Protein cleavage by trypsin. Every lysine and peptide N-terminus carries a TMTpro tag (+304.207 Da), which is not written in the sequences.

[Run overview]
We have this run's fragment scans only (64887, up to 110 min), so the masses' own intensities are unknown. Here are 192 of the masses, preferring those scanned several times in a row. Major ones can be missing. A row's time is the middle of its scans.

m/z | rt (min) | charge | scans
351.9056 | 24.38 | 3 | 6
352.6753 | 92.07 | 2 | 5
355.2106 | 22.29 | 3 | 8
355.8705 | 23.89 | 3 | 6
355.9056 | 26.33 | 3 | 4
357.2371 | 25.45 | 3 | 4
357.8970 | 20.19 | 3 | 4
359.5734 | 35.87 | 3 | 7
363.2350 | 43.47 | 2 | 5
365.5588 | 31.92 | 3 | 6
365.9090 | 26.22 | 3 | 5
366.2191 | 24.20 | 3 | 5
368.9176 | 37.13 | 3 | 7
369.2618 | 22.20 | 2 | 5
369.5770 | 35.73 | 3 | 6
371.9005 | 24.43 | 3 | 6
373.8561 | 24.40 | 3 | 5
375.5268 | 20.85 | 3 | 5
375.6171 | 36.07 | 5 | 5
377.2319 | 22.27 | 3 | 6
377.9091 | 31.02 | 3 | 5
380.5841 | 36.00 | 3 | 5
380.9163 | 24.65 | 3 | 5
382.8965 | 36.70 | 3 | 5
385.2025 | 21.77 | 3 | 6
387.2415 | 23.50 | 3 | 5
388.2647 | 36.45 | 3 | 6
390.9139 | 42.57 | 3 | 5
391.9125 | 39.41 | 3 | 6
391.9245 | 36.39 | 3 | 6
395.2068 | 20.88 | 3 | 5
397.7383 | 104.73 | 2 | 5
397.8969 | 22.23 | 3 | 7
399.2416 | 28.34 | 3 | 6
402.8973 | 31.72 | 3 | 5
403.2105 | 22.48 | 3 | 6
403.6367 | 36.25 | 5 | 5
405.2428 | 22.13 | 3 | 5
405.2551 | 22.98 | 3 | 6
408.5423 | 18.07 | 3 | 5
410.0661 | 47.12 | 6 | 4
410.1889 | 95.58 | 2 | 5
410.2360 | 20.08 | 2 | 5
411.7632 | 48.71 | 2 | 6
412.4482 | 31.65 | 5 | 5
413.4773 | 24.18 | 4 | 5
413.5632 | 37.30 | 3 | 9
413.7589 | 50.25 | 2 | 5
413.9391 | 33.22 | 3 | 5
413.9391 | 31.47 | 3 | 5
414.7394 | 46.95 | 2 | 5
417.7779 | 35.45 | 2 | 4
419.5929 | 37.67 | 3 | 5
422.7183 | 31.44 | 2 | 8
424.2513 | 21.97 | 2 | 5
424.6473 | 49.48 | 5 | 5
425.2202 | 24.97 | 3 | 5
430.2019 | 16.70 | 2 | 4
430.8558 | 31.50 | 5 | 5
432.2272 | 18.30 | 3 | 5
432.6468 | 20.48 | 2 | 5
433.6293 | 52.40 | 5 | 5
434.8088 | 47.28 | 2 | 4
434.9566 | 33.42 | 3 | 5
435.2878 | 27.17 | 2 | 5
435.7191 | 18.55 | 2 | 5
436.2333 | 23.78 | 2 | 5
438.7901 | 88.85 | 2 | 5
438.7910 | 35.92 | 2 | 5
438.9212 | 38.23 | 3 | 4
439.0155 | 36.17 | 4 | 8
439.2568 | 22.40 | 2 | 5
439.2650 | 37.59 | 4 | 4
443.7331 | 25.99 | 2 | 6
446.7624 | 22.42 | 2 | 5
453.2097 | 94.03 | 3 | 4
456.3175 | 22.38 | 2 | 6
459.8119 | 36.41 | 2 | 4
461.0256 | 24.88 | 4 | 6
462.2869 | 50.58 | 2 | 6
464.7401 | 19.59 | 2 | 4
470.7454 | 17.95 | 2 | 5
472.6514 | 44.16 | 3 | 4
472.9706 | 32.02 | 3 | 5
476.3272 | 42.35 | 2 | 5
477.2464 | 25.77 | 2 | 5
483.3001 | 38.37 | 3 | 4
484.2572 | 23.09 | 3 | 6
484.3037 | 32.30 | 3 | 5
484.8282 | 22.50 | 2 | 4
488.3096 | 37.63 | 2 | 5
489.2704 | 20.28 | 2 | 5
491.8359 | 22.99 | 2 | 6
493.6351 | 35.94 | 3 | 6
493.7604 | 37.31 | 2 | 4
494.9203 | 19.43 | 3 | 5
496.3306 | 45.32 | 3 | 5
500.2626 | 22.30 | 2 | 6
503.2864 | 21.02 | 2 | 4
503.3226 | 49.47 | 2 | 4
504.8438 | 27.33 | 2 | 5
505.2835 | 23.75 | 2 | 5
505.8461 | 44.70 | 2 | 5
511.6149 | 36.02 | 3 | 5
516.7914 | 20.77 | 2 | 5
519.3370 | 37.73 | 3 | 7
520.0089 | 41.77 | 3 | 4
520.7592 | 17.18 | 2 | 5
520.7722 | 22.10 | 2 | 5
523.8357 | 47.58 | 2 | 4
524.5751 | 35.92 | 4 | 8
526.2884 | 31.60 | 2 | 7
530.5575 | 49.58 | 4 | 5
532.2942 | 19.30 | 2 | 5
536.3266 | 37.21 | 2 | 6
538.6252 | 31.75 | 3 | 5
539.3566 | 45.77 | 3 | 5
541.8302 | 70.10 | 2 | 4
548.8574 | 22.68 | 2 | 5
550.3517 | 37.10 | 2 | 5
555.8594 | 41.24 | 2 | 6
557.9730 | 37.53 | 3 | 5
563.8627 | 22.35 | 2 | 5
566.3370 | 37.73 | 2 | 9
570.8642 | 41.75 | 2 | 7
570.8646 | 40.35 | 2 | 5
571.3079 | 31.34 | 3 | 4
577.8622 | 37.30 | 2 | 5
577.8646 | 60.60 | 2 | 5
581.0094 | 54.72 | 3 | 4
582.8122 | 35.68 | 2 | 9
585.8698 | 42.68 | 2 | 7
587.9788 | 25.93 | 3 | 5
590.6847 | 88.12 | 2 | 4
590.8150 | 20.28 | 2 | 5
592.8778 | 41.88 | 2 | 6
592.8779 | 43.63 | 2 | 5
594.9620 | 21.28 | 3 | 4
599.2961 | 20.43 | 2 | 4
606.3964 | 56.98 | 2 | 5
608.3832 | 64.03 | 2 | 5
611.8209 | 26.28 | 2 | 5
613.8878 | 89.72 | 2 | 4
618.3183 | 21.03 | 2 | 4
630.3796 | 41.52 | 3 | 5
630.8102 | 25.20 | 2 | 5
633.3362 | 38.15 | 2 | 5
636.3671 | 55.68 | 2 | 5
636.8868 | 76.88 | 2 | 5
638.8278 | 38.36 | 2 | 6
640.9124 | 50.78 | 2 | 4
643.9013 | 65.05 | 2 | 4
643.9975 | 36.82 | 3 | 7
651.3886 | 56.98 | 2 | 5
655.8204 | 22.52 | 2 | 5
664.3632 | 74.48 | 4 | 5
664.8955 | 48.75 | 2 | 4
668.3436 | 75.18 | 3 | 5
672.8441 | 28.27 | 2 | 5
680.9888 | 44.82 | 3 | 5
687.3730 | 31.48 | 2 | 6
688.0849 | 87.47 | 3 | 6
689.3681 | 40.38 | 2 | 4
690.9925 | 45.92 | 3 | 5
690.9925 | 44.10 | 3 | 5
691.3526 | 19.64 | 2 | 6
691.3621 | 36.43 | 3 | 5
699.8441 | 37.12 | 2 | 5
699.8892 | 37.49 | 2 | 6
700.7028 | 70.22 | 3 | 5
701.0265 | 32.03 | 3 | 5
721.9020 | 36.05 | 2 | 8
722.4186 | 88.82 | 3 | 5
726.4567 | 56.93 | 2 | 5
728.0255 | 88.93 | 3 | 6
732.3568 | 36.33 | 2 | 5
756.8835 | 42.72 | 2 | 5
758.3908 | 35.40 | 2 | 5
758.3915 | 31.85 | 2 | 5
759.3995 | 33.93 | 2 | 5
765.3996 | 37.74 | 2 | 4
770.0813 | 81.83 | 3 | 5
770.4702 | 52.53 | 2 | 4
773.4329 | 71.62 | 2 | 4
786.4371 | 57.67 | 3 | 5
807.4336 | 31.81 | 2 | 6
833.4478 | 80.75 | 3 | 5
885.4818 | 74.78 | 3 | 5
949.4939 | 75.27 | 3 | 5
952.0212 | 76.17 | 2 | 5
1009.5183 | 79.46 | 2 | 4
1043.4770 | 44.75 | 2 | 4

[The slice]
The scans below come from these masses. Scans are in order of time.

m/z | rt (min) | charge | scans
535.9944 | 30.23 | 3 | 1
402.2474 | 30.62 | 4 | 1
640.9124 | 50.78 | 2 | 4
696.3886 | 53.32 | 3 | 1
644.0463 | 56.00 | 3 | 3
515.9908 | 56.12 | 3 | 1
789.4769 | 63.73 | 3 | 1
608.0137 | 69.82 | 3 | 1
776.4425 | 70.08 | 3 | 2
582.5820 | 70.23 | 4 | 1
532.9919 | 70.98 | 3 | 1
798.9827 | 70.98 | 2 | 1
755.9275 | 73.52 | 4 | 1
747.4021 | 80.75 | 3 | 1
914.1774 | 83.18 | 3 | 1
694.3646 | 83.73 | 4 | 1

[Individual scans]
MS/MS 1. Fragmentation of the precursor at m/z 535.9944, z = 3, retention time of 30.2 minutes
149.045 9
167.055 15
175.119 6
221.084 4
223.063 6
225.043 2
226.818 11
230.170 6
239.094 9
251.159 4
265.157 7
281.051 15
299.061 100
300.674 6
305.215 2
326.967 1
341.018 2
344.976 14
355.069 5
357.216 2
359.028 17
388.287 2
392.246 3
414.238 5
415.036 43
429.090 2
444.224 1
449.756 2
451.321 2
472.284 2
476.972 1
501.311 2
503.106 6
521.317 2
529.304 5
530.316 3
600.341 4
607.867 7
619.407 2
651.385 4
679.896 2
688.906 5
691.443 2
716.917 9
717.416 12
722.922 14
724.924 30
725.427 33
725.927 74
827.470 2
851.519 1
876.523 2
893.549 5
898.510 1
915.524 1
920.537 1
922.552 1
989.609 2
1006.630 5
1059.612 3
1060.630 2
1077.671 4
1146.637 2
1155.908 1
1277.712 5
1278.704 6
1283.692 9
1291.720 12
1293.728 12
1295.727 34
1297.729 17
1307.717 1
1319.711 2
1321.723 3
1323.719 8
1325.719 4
Annotation:
175.119 → y1
893.549 → y5
1006.630 → y6
1077.671 → y7
607.867 → y8^2
392.246 → b1
529.304 → b2
265.157 → b2^2
600.341 → b3
300.674 → b3^2
357.216 → b4^2
827.470 → b5
414.238 → b5^2
898.510 → b6
449.756 → b6^2
691.443 → y3-NH3
876.523 → y5-NH3
989.609 → y6-NH3
501.311 → a2
530.316 → prec-NH3^3
305.215 → cleaved tag
Ranking:
  SHALNATKR | 90%

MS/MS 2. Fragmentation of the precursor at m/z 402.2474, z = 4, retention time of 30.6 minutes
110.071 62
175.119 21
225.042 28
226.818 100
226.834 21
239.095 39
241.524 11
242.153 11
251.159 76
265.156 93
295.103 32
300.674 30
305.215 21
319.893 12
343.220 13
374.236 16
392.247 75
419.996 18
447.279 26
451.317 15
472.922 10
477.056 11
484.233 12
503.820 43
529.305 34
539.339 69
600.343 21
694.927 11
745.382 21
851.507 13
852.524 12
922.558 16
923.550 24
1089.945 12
The same neutral mass as scan 1, in a different charge state and at about the same time. Shared peaks include scan 1's b1, b2, b2^2, b3, b3^2 and y1.
Annotation:
175.119 → y1
447.279 → y5^2
503.820 → y6^2
539.339 → y7^2
392.247 → b1
529.305 → b2
265.156 → b2^2
600.343 → b3
300.674 → b3^2
110.071 → immonium H
305.215 → cleaved tag
Ranking:
  SHALNATKR | 99%

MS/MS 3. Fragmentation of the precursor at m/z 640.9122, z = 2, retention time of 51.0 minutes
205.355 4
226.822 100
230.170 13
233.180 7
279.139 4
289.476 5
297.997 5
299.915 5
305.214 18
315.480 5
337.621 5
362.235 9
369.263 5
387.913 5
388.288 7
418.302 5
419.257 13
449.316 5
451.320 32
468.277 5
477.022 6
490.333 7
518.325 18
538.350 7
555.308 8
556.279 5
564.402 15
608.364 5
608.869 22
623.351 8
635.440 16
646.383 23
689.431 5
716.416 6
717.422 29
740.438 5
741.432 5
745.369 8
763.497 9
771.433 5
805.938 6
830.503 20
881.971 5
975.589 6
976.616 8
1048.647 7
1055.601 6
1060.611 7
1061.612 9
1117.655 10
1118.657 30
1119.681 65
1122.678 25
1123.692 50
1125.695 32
Annotation:
451.320 → y1
564.402 → y2
635.440 → y3
763.497 → y4
362.235 → b1
419.257 → b2
518.325 → b3
646.383 → b4
717.422 → b5
830.503 → b6
490.333 → a3
305.214 → cleaved tag
Ranking:
  GGVQALK | 99%

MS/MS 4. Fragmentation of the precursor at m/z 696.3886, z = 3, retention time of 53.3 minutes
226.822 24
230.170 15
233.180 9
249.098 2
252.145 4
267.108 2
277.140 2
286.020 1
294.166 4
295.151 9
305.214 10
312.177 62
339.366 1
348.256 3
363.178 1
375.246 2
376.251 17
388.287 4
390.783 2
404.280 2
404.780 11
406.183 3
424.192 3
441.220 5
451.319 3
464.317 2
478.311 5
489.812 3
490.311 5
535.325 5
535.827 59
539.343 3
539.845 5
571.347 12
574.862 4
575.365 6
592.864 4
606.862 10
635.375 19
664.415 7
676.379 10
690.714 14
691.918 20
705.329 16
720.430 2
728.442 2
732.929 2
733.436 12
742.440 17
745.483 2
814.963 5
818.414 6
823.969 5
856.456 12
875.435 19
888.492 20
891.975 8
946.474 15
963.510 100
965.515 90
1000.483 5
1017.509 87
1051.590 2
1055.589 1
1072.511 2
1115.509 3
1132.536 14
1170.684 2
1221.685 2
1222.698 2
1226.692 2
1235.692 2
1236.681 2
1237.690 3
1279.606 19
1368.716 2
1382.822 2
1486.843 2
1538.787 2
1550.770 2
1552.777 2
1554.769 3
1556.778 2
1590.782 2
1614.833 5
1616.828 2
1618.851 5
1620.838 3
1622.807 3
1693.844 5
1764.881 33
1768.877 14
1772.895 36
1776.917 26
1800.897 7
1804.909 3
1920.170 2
Annotation:
312.177 → y2
441.220 → y3
705.329 → y5
818.414 → y6
875.435 → y7
946.474 → y8
1017.509 → y9
1132.536 → y10
1279.606 → y11
856.456 → y12^2
376.251 → b1
404.780 → b2^2
478.311 → b3^2
535.827 → b4^2
571.347 → b5^2
606.862 → b6^2
635.375 → b7^2
1382.822 → b8
691.918 → b8^2
742.440 → b9^2
823.969 → b10^2
888.492 → b11^2
294.166 → y2-H2O
295.151 → y2-NH3
424.192 → y3-NH3
1000.483 → y9-NH3
1115.509 → y10-NH3
733.436 → b9-H2O^2
814.963 → b10-H2O^2
348.256 → a1
690.714 → prec-NH3^3
249.098 → internal EH-H2O
267.108 → internal EH
305.214 → cleaved tag
Ranking:
  AKFDAAGITYEHR | 99%

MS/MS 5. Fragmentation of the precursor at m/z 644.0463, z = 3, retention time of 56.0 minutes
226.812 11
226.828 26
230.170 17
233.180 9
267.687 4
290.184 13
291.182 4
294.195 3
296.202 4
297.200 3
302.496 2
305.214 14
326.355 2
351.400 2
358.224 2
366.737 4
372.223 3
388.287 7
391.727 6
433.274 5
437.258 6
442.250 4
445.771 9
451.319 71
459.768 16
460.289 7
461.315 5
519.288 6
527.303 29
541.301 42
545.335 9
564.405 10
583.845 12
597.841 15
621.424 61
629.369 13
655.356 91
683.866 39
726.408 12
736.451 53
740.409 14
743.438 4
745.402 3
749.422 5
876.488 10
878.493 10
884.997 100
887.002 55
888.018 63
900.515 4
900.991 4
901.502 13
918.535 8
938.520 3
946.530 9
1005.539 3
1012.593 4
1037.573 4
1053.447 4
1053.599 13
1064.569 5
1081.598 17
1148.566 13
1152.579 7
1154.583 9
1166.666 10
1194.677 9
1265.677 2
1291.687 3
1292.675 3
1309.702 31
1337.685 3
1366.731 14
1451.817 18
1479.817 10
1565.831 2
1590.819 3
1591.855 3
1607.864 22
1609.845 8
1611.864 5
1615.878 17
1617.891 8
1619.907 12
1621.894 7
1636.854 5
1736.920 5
Annotation:
451.319 → y1
564.405 → y2
621.424 → y3
736.451 → y4
1012.593 → y6
461.315 → b1
918.535 → b6
459.768 → b6^2
1081.598 → b7
541.301 → b7^2
1194.677 → b8
597.841 → b8^2
1309.702 → b9
655.356 → b9^2
1366.731 → b10
683.866 → b10^2
1479.817 → b11
740.409 → b11^2
1451.817 → y11-H2O
726.408 → y11-H2O^2
545.335 → b2-NH3
743.438 → b4-NH3
372.223 → b4-NH3^2
900.515 → b6-H2O
901.502 → b6-NH3
1064.569 → b7-NH3
1291.687 → b9-H2O
1292.675 → b9-NH3
1053.599 → a7
305.214 → cleaved tag
Ranking:
  RTPTGTYIDGIK | 99%

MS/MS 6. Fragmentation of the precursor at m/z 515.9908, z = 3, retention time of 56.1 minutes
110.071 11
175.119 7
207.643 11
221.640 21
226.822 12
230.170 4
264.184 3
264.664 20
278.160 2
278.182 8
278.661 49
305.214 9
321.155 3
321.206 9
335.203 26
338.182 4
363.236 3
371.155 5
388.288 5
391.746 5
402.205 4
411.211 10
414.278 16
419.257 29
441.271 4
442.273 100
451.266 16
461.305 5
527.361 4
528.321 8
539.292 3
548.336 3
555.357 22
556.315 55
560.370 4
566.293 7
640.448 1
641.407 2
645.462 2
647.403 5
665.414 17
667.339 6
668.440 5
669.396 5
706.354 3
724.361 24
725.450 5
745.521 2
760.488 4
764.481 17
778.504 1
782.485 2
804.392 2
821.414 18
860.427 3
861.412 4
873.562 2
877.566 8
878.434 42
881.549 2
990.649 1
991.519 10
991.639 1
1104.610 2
Annotation:
665.414 → y3
764.481 → y4
877.566 → y5
990.649 → y6
419.257 → b1
556.315 → b2
278.661 → b2^2
669.396 → b3
335.203 → b3^2
782.485 → b4
391.746 → b4^2
881.549 → b5
647.403 → y3-H2O
555.357 → y7-H2O^2
539.292 → b2-NH3
528.321 → a2
641.407 → a3
645.462 → internal IVK
760.488 → internal IVKD
110.071 → immonium H
305.214 → cleaved tag
Ranking:
  NHLIVKDV | 99%
Further peaks fit a co-eluting peptide: HLLGPGTDIYR, 3+, precursor 515.96. Ions: y1 175.119, y2 338.182, y3 451.266, y4 566.293, y5 667.339, b3 668.440, y6 724.361, y7 821.414, y8 878.434, y9 991.519

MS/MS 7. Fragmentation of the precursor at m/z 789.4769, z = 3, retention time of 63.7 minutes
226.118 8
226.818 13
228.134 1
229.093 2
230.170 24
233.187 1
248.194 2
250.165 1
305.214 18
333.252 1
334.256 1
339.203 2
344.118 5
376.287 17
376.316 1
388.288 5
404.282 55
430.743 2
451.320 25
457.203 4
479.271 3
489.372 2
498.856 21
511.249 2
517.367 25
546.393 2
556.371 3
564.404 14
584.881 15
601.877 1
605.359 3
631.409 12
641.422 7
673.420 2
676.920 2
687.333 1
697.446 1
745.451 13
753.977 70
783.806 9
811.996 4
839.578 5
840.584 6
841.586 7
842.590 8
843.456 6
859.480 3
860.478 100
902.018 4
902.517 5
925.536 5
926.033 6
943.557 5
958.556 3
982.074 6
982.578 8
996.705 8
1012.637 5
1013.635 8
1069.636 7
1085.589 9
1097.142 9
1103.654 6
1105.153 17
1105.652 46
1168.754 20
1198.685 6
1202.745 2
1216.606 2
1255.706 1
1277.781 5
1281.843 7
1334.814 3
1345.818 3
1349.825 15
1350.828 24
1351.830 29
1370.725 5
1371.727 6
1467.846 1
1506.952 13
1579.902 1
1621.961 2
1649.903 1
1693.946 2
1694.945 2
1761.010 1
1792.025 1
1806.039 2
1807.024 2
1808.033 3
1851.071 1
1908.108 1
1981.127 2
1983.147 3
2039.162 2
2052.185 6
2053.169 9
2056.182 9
Annotation:
451.320 → y1
564.404 → y2
996.705 → y3
498.856 → y3^2
556.371 → y4^2
1168.754 → y5
584.881 → y5^2
1281.843 → y6
641.422 → y6^2
1506.952 → y8
753.977 → y8^2
925.536 → y11^2
982.074 → y12^2
404.282 → b1
517.367 → b2
631.409 → b3
745.451 → b4
860.478 → b5
1085.589 → b7
1198.685 → b8
1255.706 → b9
1370.725 → b10
902.018 → b11^2
958.556 → b12^2
546.393 → y2-H2O
843.456 → b5-NH3
376.287 → a1
489.372 → a2
783.806 → prec-NH3^3
226.118 → internal PQ
228.134 → internal IN
229.093 → internal NN
339.203 → internal PQI
344.118 → internal NND
457.203 → internal INND
511.249 → internal PQIGD
605.359 → internal GDK
943.557 → internal PQIGDK
305.214 → cleaved tag
902.517 → b11^2 13C
926.033 → y11^2 13C
982.578 → y12^2 13C
1371.727 → b10 13C
Ranking:
  VINNDPQIGDKLK | 99%

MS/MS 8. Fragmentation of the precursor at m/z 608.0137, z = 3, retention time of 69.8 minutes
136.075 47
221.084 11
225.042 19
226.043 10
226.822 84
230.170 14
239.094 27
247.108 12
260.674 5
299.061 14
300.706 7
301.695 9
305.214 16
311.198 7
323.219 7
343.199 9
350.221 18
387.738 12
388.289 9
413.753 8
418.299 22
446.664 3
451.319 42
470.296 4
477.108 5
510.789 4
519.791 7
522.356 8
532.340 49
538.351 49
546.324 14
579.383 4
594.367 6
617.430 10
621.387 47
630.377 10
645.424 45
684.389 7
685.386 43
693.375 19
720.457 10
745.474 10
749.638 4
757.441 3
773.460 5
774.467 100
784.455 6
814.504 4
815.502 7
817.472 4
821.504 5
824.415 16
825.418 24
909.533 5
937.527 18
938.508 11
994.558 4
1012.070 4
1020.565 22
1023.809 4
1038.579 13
Annotation:
451.319 → y1
538.351 → y2
685.386 → y3
343.199 → y3^2
784.455 → y4
418.299 → b1
532.340 → b2
645.424 → b3
774.467 → b4
937.527 → b5
1038.579 → b6
260.674 → y2-H2O^2
621.387 → y3-CH4SO
311.198 → y3-CH4SO^2
720.457 → y4-CH4SO
821.504 → y5-CH4SO
757.441 → b4-NH3
1020.565 → b6-H2O
617.430 → a3
909.533 → a5
136.075 → immonium Y
305.214 → cleaved tag
Ranking:
  LNLEYTVM[+15.9949]SK | 99%

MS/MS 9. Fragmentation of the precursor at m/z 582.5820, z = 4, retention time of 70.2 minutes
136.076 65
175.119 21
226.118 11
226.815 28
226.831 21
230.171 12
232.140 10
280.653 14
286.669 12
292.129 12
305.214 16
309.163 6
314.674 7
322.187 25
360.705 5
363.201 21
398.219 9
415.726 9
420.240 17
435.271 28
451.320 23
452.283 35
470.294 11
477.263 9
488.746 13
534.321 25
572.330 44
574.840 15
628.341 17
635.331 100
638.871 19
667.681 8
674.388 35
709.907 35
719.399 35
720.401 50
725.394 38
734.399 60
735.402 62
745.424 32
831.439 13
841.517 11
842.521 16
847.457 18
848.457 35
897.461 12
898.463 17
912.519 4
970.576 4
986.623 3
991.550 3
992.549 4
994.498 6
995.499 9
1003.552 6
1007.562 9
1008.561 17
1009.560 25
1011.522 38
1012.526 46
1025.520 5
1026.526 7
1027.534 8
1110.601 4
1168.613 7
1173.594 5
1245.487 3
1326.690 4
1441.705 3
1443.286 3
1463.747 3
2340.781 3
Annotation:
175.119 → y1
232.140 → y2
628.341 → y6
314.674 → y6^2
725.394 → y7
363.201 → y7^2
574.840 → b8^2
638.871 → b9^2
674.388 → b10^2
709.907 → b11^2
745.424 → b12^2
305.214 → cleaved tag
Ranking:
  GFTRPTAIQAAAIPPALDGR | 90%
Further peaks fit a co-eluting peptide: DGTGVYQFHIFR, 3+, precursor 581.98. Ions: y2 322.187, y3 435.271, b2 477.263, y4 572.330, b4 635.331, y5 719.399, b5 734.399, y6 847.457, b6 897.461, b7 1025.520

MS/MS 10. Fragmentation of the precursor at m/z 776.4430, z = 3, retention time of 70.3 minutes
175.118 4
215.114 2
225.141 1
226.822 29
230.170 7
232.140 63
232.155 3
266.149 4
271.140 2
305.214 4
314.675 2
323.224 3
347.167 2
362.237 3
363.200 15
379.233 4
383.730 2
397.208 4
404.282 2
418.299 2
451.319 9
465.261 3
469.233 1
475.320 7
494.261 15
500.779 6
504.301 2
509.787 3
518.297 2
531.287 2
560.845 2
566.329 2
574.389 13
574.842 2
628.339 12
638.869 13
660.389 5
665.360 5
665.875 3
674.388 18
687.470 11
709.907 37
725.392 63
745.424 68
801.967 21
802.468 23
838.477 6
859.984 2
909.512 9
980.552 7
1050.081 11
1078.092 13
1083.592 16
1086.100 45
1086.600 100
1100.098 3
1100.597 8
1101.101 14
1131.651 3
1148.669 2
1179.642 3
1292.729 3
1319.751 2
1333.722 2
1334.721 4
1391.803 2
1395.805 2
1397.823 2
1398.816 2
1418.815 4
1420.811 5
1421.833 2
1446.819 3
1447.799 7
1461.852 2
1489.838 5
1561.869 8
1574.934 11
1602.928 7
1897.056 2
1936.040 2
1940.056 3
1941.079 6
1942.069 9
Same neutral mass as scan 9, in a different charge state and at about the same time. The peaks in common include scan 9's b11^2, b12^2, y1, y2, y6, y6^2, y7 and y7^2.
Annotation:
175.118 → y1
232.140 → y2
347.167 → y3
531.287 → y5
266.149 → y5^2
628.339 → y6
314.675 → y6^2
725.392 → y7
363.200 → y7^2
838.477 → y8
909.512 → y9
980.552 → y10
1179.642 → y12
1292.729 → y13
1561.869 → y16
362.237 → b1
383.730 → b4^2
518.297 → b7^2
1148.669 → b8
574.842 → b8^2
638.869 → b9^2
674.388 → b10^2
1418.815 → b11
709.907 → b11^2
1489.838 → b12
745.424 → b12^2
1602.928 → b13
801.967 → b13^2
215.114 → y2-NH3
1447.799 → y15-NH3
509.787 → b7-NH3^2
1131.651 → b8-NH3
566.329 → b8-NH3^2
665.875 → b10-NH3^2
1461.852 → a12
1574.934 → a13
271.140 → internal QAA
379.233 → internal AIPP
397.208 → internal PALD
494.261 → internal PPALD
305.214 → cleaved tag
802.468 → b13^2 13C
Ranking:
  GFTRPTAIQAAAIPPALDGR | 99%

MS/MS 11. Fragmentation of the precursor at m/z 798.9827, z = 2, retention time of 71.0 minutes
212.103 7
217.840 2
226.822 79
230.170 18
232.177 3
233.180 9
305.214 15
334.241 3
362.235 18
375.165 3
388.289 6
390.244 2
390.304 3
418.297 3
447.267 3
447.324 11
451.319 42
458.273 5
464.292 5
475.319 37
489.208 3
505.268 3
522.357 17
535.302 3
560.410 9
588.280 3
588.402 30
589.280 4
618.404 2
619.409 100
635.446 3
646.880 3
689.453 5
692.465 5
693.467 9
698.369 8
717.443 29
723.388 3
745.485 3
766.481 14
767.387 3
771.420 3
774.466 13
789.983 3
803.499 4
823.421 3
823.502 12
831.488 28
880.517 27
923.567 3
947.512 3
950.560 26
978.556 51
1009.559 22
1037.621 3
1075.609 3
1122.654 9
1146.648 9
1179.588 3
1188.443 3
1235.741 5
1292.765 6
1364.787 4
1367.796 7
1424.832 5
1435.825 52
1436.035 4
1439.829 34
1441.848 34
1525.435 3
Annotation:
451.319 → y1
522.357 → y2
619.409 → y3
766.481 → y4
823.502 → y5
880.517 → y6
1009.559 → y7
1122.654 → y8
1235.741 → y9
362.235 → b1
475.319 → b2
588.402 → b3
717.443 → b4
774.466 → b5
831.488 → b6
978.556 → b7
1075.609 → b8
1146.648 → b9
334.241 → a1
447.324 → a2
560.410 → a3
689.453 → a4
950.560 → a7
789.983 → prec-H2O^2
305.214 → cleaved tag
Ranking:
  GLIEGGFPAK | 99%

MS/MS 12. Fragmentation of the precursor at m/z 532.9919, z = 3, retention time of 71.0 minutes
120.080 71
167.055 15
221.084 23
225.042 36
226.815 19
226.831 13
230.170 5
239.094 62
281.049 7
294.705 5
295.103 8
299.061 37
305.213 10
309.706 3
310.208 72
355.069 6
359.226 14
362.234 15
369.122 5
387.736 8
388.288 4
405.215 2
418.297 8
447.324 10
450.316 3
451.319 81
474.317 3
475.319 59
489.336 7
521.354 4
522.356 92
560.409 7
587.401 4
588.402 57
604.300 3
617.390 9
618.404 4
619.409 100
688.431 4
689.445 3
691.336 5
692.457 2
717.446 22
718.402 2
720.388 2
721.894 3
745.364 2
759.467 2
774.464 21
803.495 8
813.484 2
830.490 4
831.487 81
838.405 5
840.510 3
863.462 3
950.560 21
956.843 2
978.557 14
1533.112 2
The same neutral mass as scan 11, in a different charge state and at about the same time. Shared peaks include that scan's b3, b4, b5, b6, b7, y1, y2 and y3.
Annotation:
451.319 → y1
522.356 → y2
619.409 → y3
310.208 → y3^2
362.234 → b1
475.319 → b2
588.402 → b3
717.446 → b4
774.464 → b5
831.487 → b6
978.557 → b7
813.484 → b6-H2O
447.324 → a2
560.409 → a3
803.495 → a6
950.560 → a7
120.080 → immonium F
305.213 → cleaved tag
Ranking:
  GLIEGGFPAK | 99%

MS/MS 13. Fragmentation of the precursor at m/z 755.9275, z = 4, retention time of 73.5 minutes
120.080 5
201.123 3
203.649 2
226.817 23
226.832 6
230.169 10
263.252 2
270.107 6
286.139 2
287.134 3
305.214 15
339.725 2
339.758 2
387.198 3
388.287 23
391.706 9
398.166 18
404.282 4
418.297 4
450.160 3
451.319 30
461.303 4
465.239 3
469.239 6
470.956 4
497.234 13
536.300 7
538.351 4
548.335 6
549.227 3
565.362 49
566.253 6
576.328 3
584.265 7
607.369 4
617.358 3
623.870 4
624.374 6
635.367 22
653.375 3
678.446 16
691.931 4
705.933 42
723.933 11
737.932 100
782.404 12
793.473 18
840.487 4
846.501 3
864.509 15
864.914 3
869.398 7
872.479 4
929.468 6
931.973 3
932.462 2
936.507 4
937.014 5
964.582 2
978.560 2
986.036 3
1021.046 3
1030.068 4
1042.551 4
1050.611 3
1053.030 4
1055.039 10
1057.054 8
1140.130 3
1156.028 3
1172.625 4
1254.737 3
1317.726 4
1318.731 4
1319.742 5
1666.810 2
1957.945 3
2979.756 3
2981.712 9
Annotation:
451.319 → y1
565.362 → y2
678.446 → y3
339.725 → y3^2
793.473 → y4
864.509 → y5
1050.611 → y7
536.300 → b3
635.367 → b4
782.404 → b5
929.468 → b6
1042.551 → b7
737.932 → b8^2
872.479 → b11^2
936.507 → b12^2
986.036 → b13^2
548.335 → y2-NH3
846.501 → y5-H2O
617.358 → b4-H2O
978.560 → b7-CH4SO
1021.046 → b14-NH3^2
607.369 → a4
270.107 → internal PGD
286.139 → internal VAD
398.166 → internal PGDQ
497.234 → internal PGDQV
584.265 → internal PGDQVS
120.080 → immonium F
305.214 → cleaved tag
937.014 → b12^2 13C
Ranking:
  GSSVM[+15.9949]FLKPGDQVSVADLNK | 99%

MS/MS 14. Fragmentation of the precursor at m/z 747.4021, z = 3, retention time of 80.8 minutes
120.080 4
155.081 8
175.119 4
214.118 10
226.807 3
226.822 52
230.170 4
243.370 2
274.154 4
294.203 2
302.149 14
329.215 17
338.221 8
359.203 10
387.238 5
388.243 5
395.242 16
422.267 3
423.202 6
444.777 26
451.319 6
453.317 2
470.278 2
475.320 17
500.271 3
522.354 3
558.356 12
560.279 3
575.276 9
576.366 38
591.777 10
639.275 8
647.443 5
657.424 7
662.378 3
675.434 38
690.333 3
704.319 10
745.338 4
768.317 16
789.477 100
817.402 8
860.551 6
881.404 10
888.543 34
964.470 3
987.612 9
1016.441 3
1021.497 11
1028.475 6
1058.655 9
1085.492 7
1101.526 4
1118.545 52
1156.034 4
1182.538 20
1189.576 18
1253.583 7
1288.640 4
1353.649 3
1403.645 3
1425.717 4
Annotation:
175.119 → y1
423.202 → y3
639.275 → y5
768.317 → y6
881.404 → y7
1028.475 → y8
1085.492 → y9
1182.538 → y10
591.777 → y10^2
1253.583 → y11
475.320 → b2
576.366 → b3
675.434 → b4
789.477 → b5
888.543 → b6
987.612 → b7
1058.655 → b8
359.203 → y3-CH4SO
575.276 → y5-CH4SO
704.319 → y6-CH4SO
817.402 → y7-CH4SO
964.470 → y8-CH4SO
1021.497 → y9-CH4SO
1118.545 → y10-CH4SO
1189.576 → y11-CH4SO
558.356 → b3-H2O
657.424 → b4-H2O
647.443 → a4
860.551 → a6
155.081 → internal PG
214.118 → internal VN
302.149 → internal PGF
120.080 → immonium F
Ranking:
  GITVNVVAPGFIETDM[+15.9949]TR | 99%

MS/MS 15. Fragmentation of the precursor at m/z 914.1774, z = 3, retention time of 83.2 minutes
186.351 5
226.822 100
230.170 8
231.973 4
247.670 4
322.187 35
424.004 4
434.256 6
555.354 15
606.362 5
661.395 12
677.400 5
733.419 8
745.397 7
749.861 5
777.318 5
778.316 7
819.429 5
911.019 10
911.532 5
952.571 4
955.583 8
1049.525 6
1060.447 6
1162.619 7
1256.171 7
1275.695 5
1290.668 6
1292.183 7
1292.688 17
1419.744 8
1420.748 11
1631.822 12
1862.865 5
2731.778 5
Annotation:
322.187 → y2
819.429 → y7
1049.525 → y9
1162.619 → y10
1275.695 → y11
1419.744 → y13
1631.822 → y15
606.362 → b3
677.400 → b4
555.354 → b5^2
661.395 → b7^2
733.419 → b9^2
911.019 → b12^2
1420.748 → y13 13C
Ranking:
  GLMAKPDGSIIETPITAN[+0.9840]FR | 98%

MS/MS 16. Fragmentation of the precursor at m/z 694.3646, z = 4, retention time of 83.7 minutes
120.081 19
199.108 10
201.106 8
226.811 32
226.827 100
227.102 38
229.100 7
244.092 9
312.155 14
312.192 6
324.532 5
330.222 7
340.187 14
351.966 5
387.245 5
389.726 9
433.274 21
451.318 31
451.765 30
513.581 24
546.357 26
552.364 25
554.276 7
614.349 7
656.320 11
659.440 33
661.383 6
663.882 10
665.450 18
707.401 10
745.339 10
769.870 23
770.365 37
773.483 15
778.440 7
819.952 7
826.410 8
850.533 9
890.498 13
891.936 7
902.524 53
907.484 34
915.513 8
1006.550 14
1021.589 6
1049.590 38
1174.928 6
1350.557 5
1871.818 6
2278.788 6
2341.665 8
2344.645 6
Annotation: none made
Ranking: no confident match

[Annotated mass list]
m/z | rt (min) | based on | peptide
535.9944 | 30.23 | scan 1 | SHALNATKR
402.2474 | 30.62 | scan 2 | SHALNATKR
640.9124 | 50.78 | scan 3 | GGVQALK
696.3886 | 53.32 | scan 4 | AKFDAAGITYEHR
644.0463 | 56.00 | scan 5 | RTPTGTYIDGIK
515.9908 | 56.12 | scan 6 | NHLIVKDV
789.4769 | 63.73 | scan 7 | VINNDPQIGDKLK
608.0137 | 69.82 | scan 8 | LNLEYTVM[+15.9949]SK
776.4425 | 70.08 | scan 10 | GFTRPTAIQAAAIPPALDGR
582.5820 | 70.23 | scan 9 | GFTRPTAIQAAAIPPALDGR
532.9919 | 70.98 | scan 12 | GLIEGGFPAK
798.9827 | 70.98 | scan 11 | GLIEGGFPAK
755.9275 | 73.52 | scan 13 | GSSVM[+15.9949]FLKPGDQVSVADLNK
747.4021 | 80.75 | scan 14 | GITVNVVAPGFIETDM[+15.9949]TR
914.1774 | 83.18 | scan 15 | GLMAKPDGSIIETPITAN[+0.9840]FR
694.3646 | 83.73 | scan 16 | unknown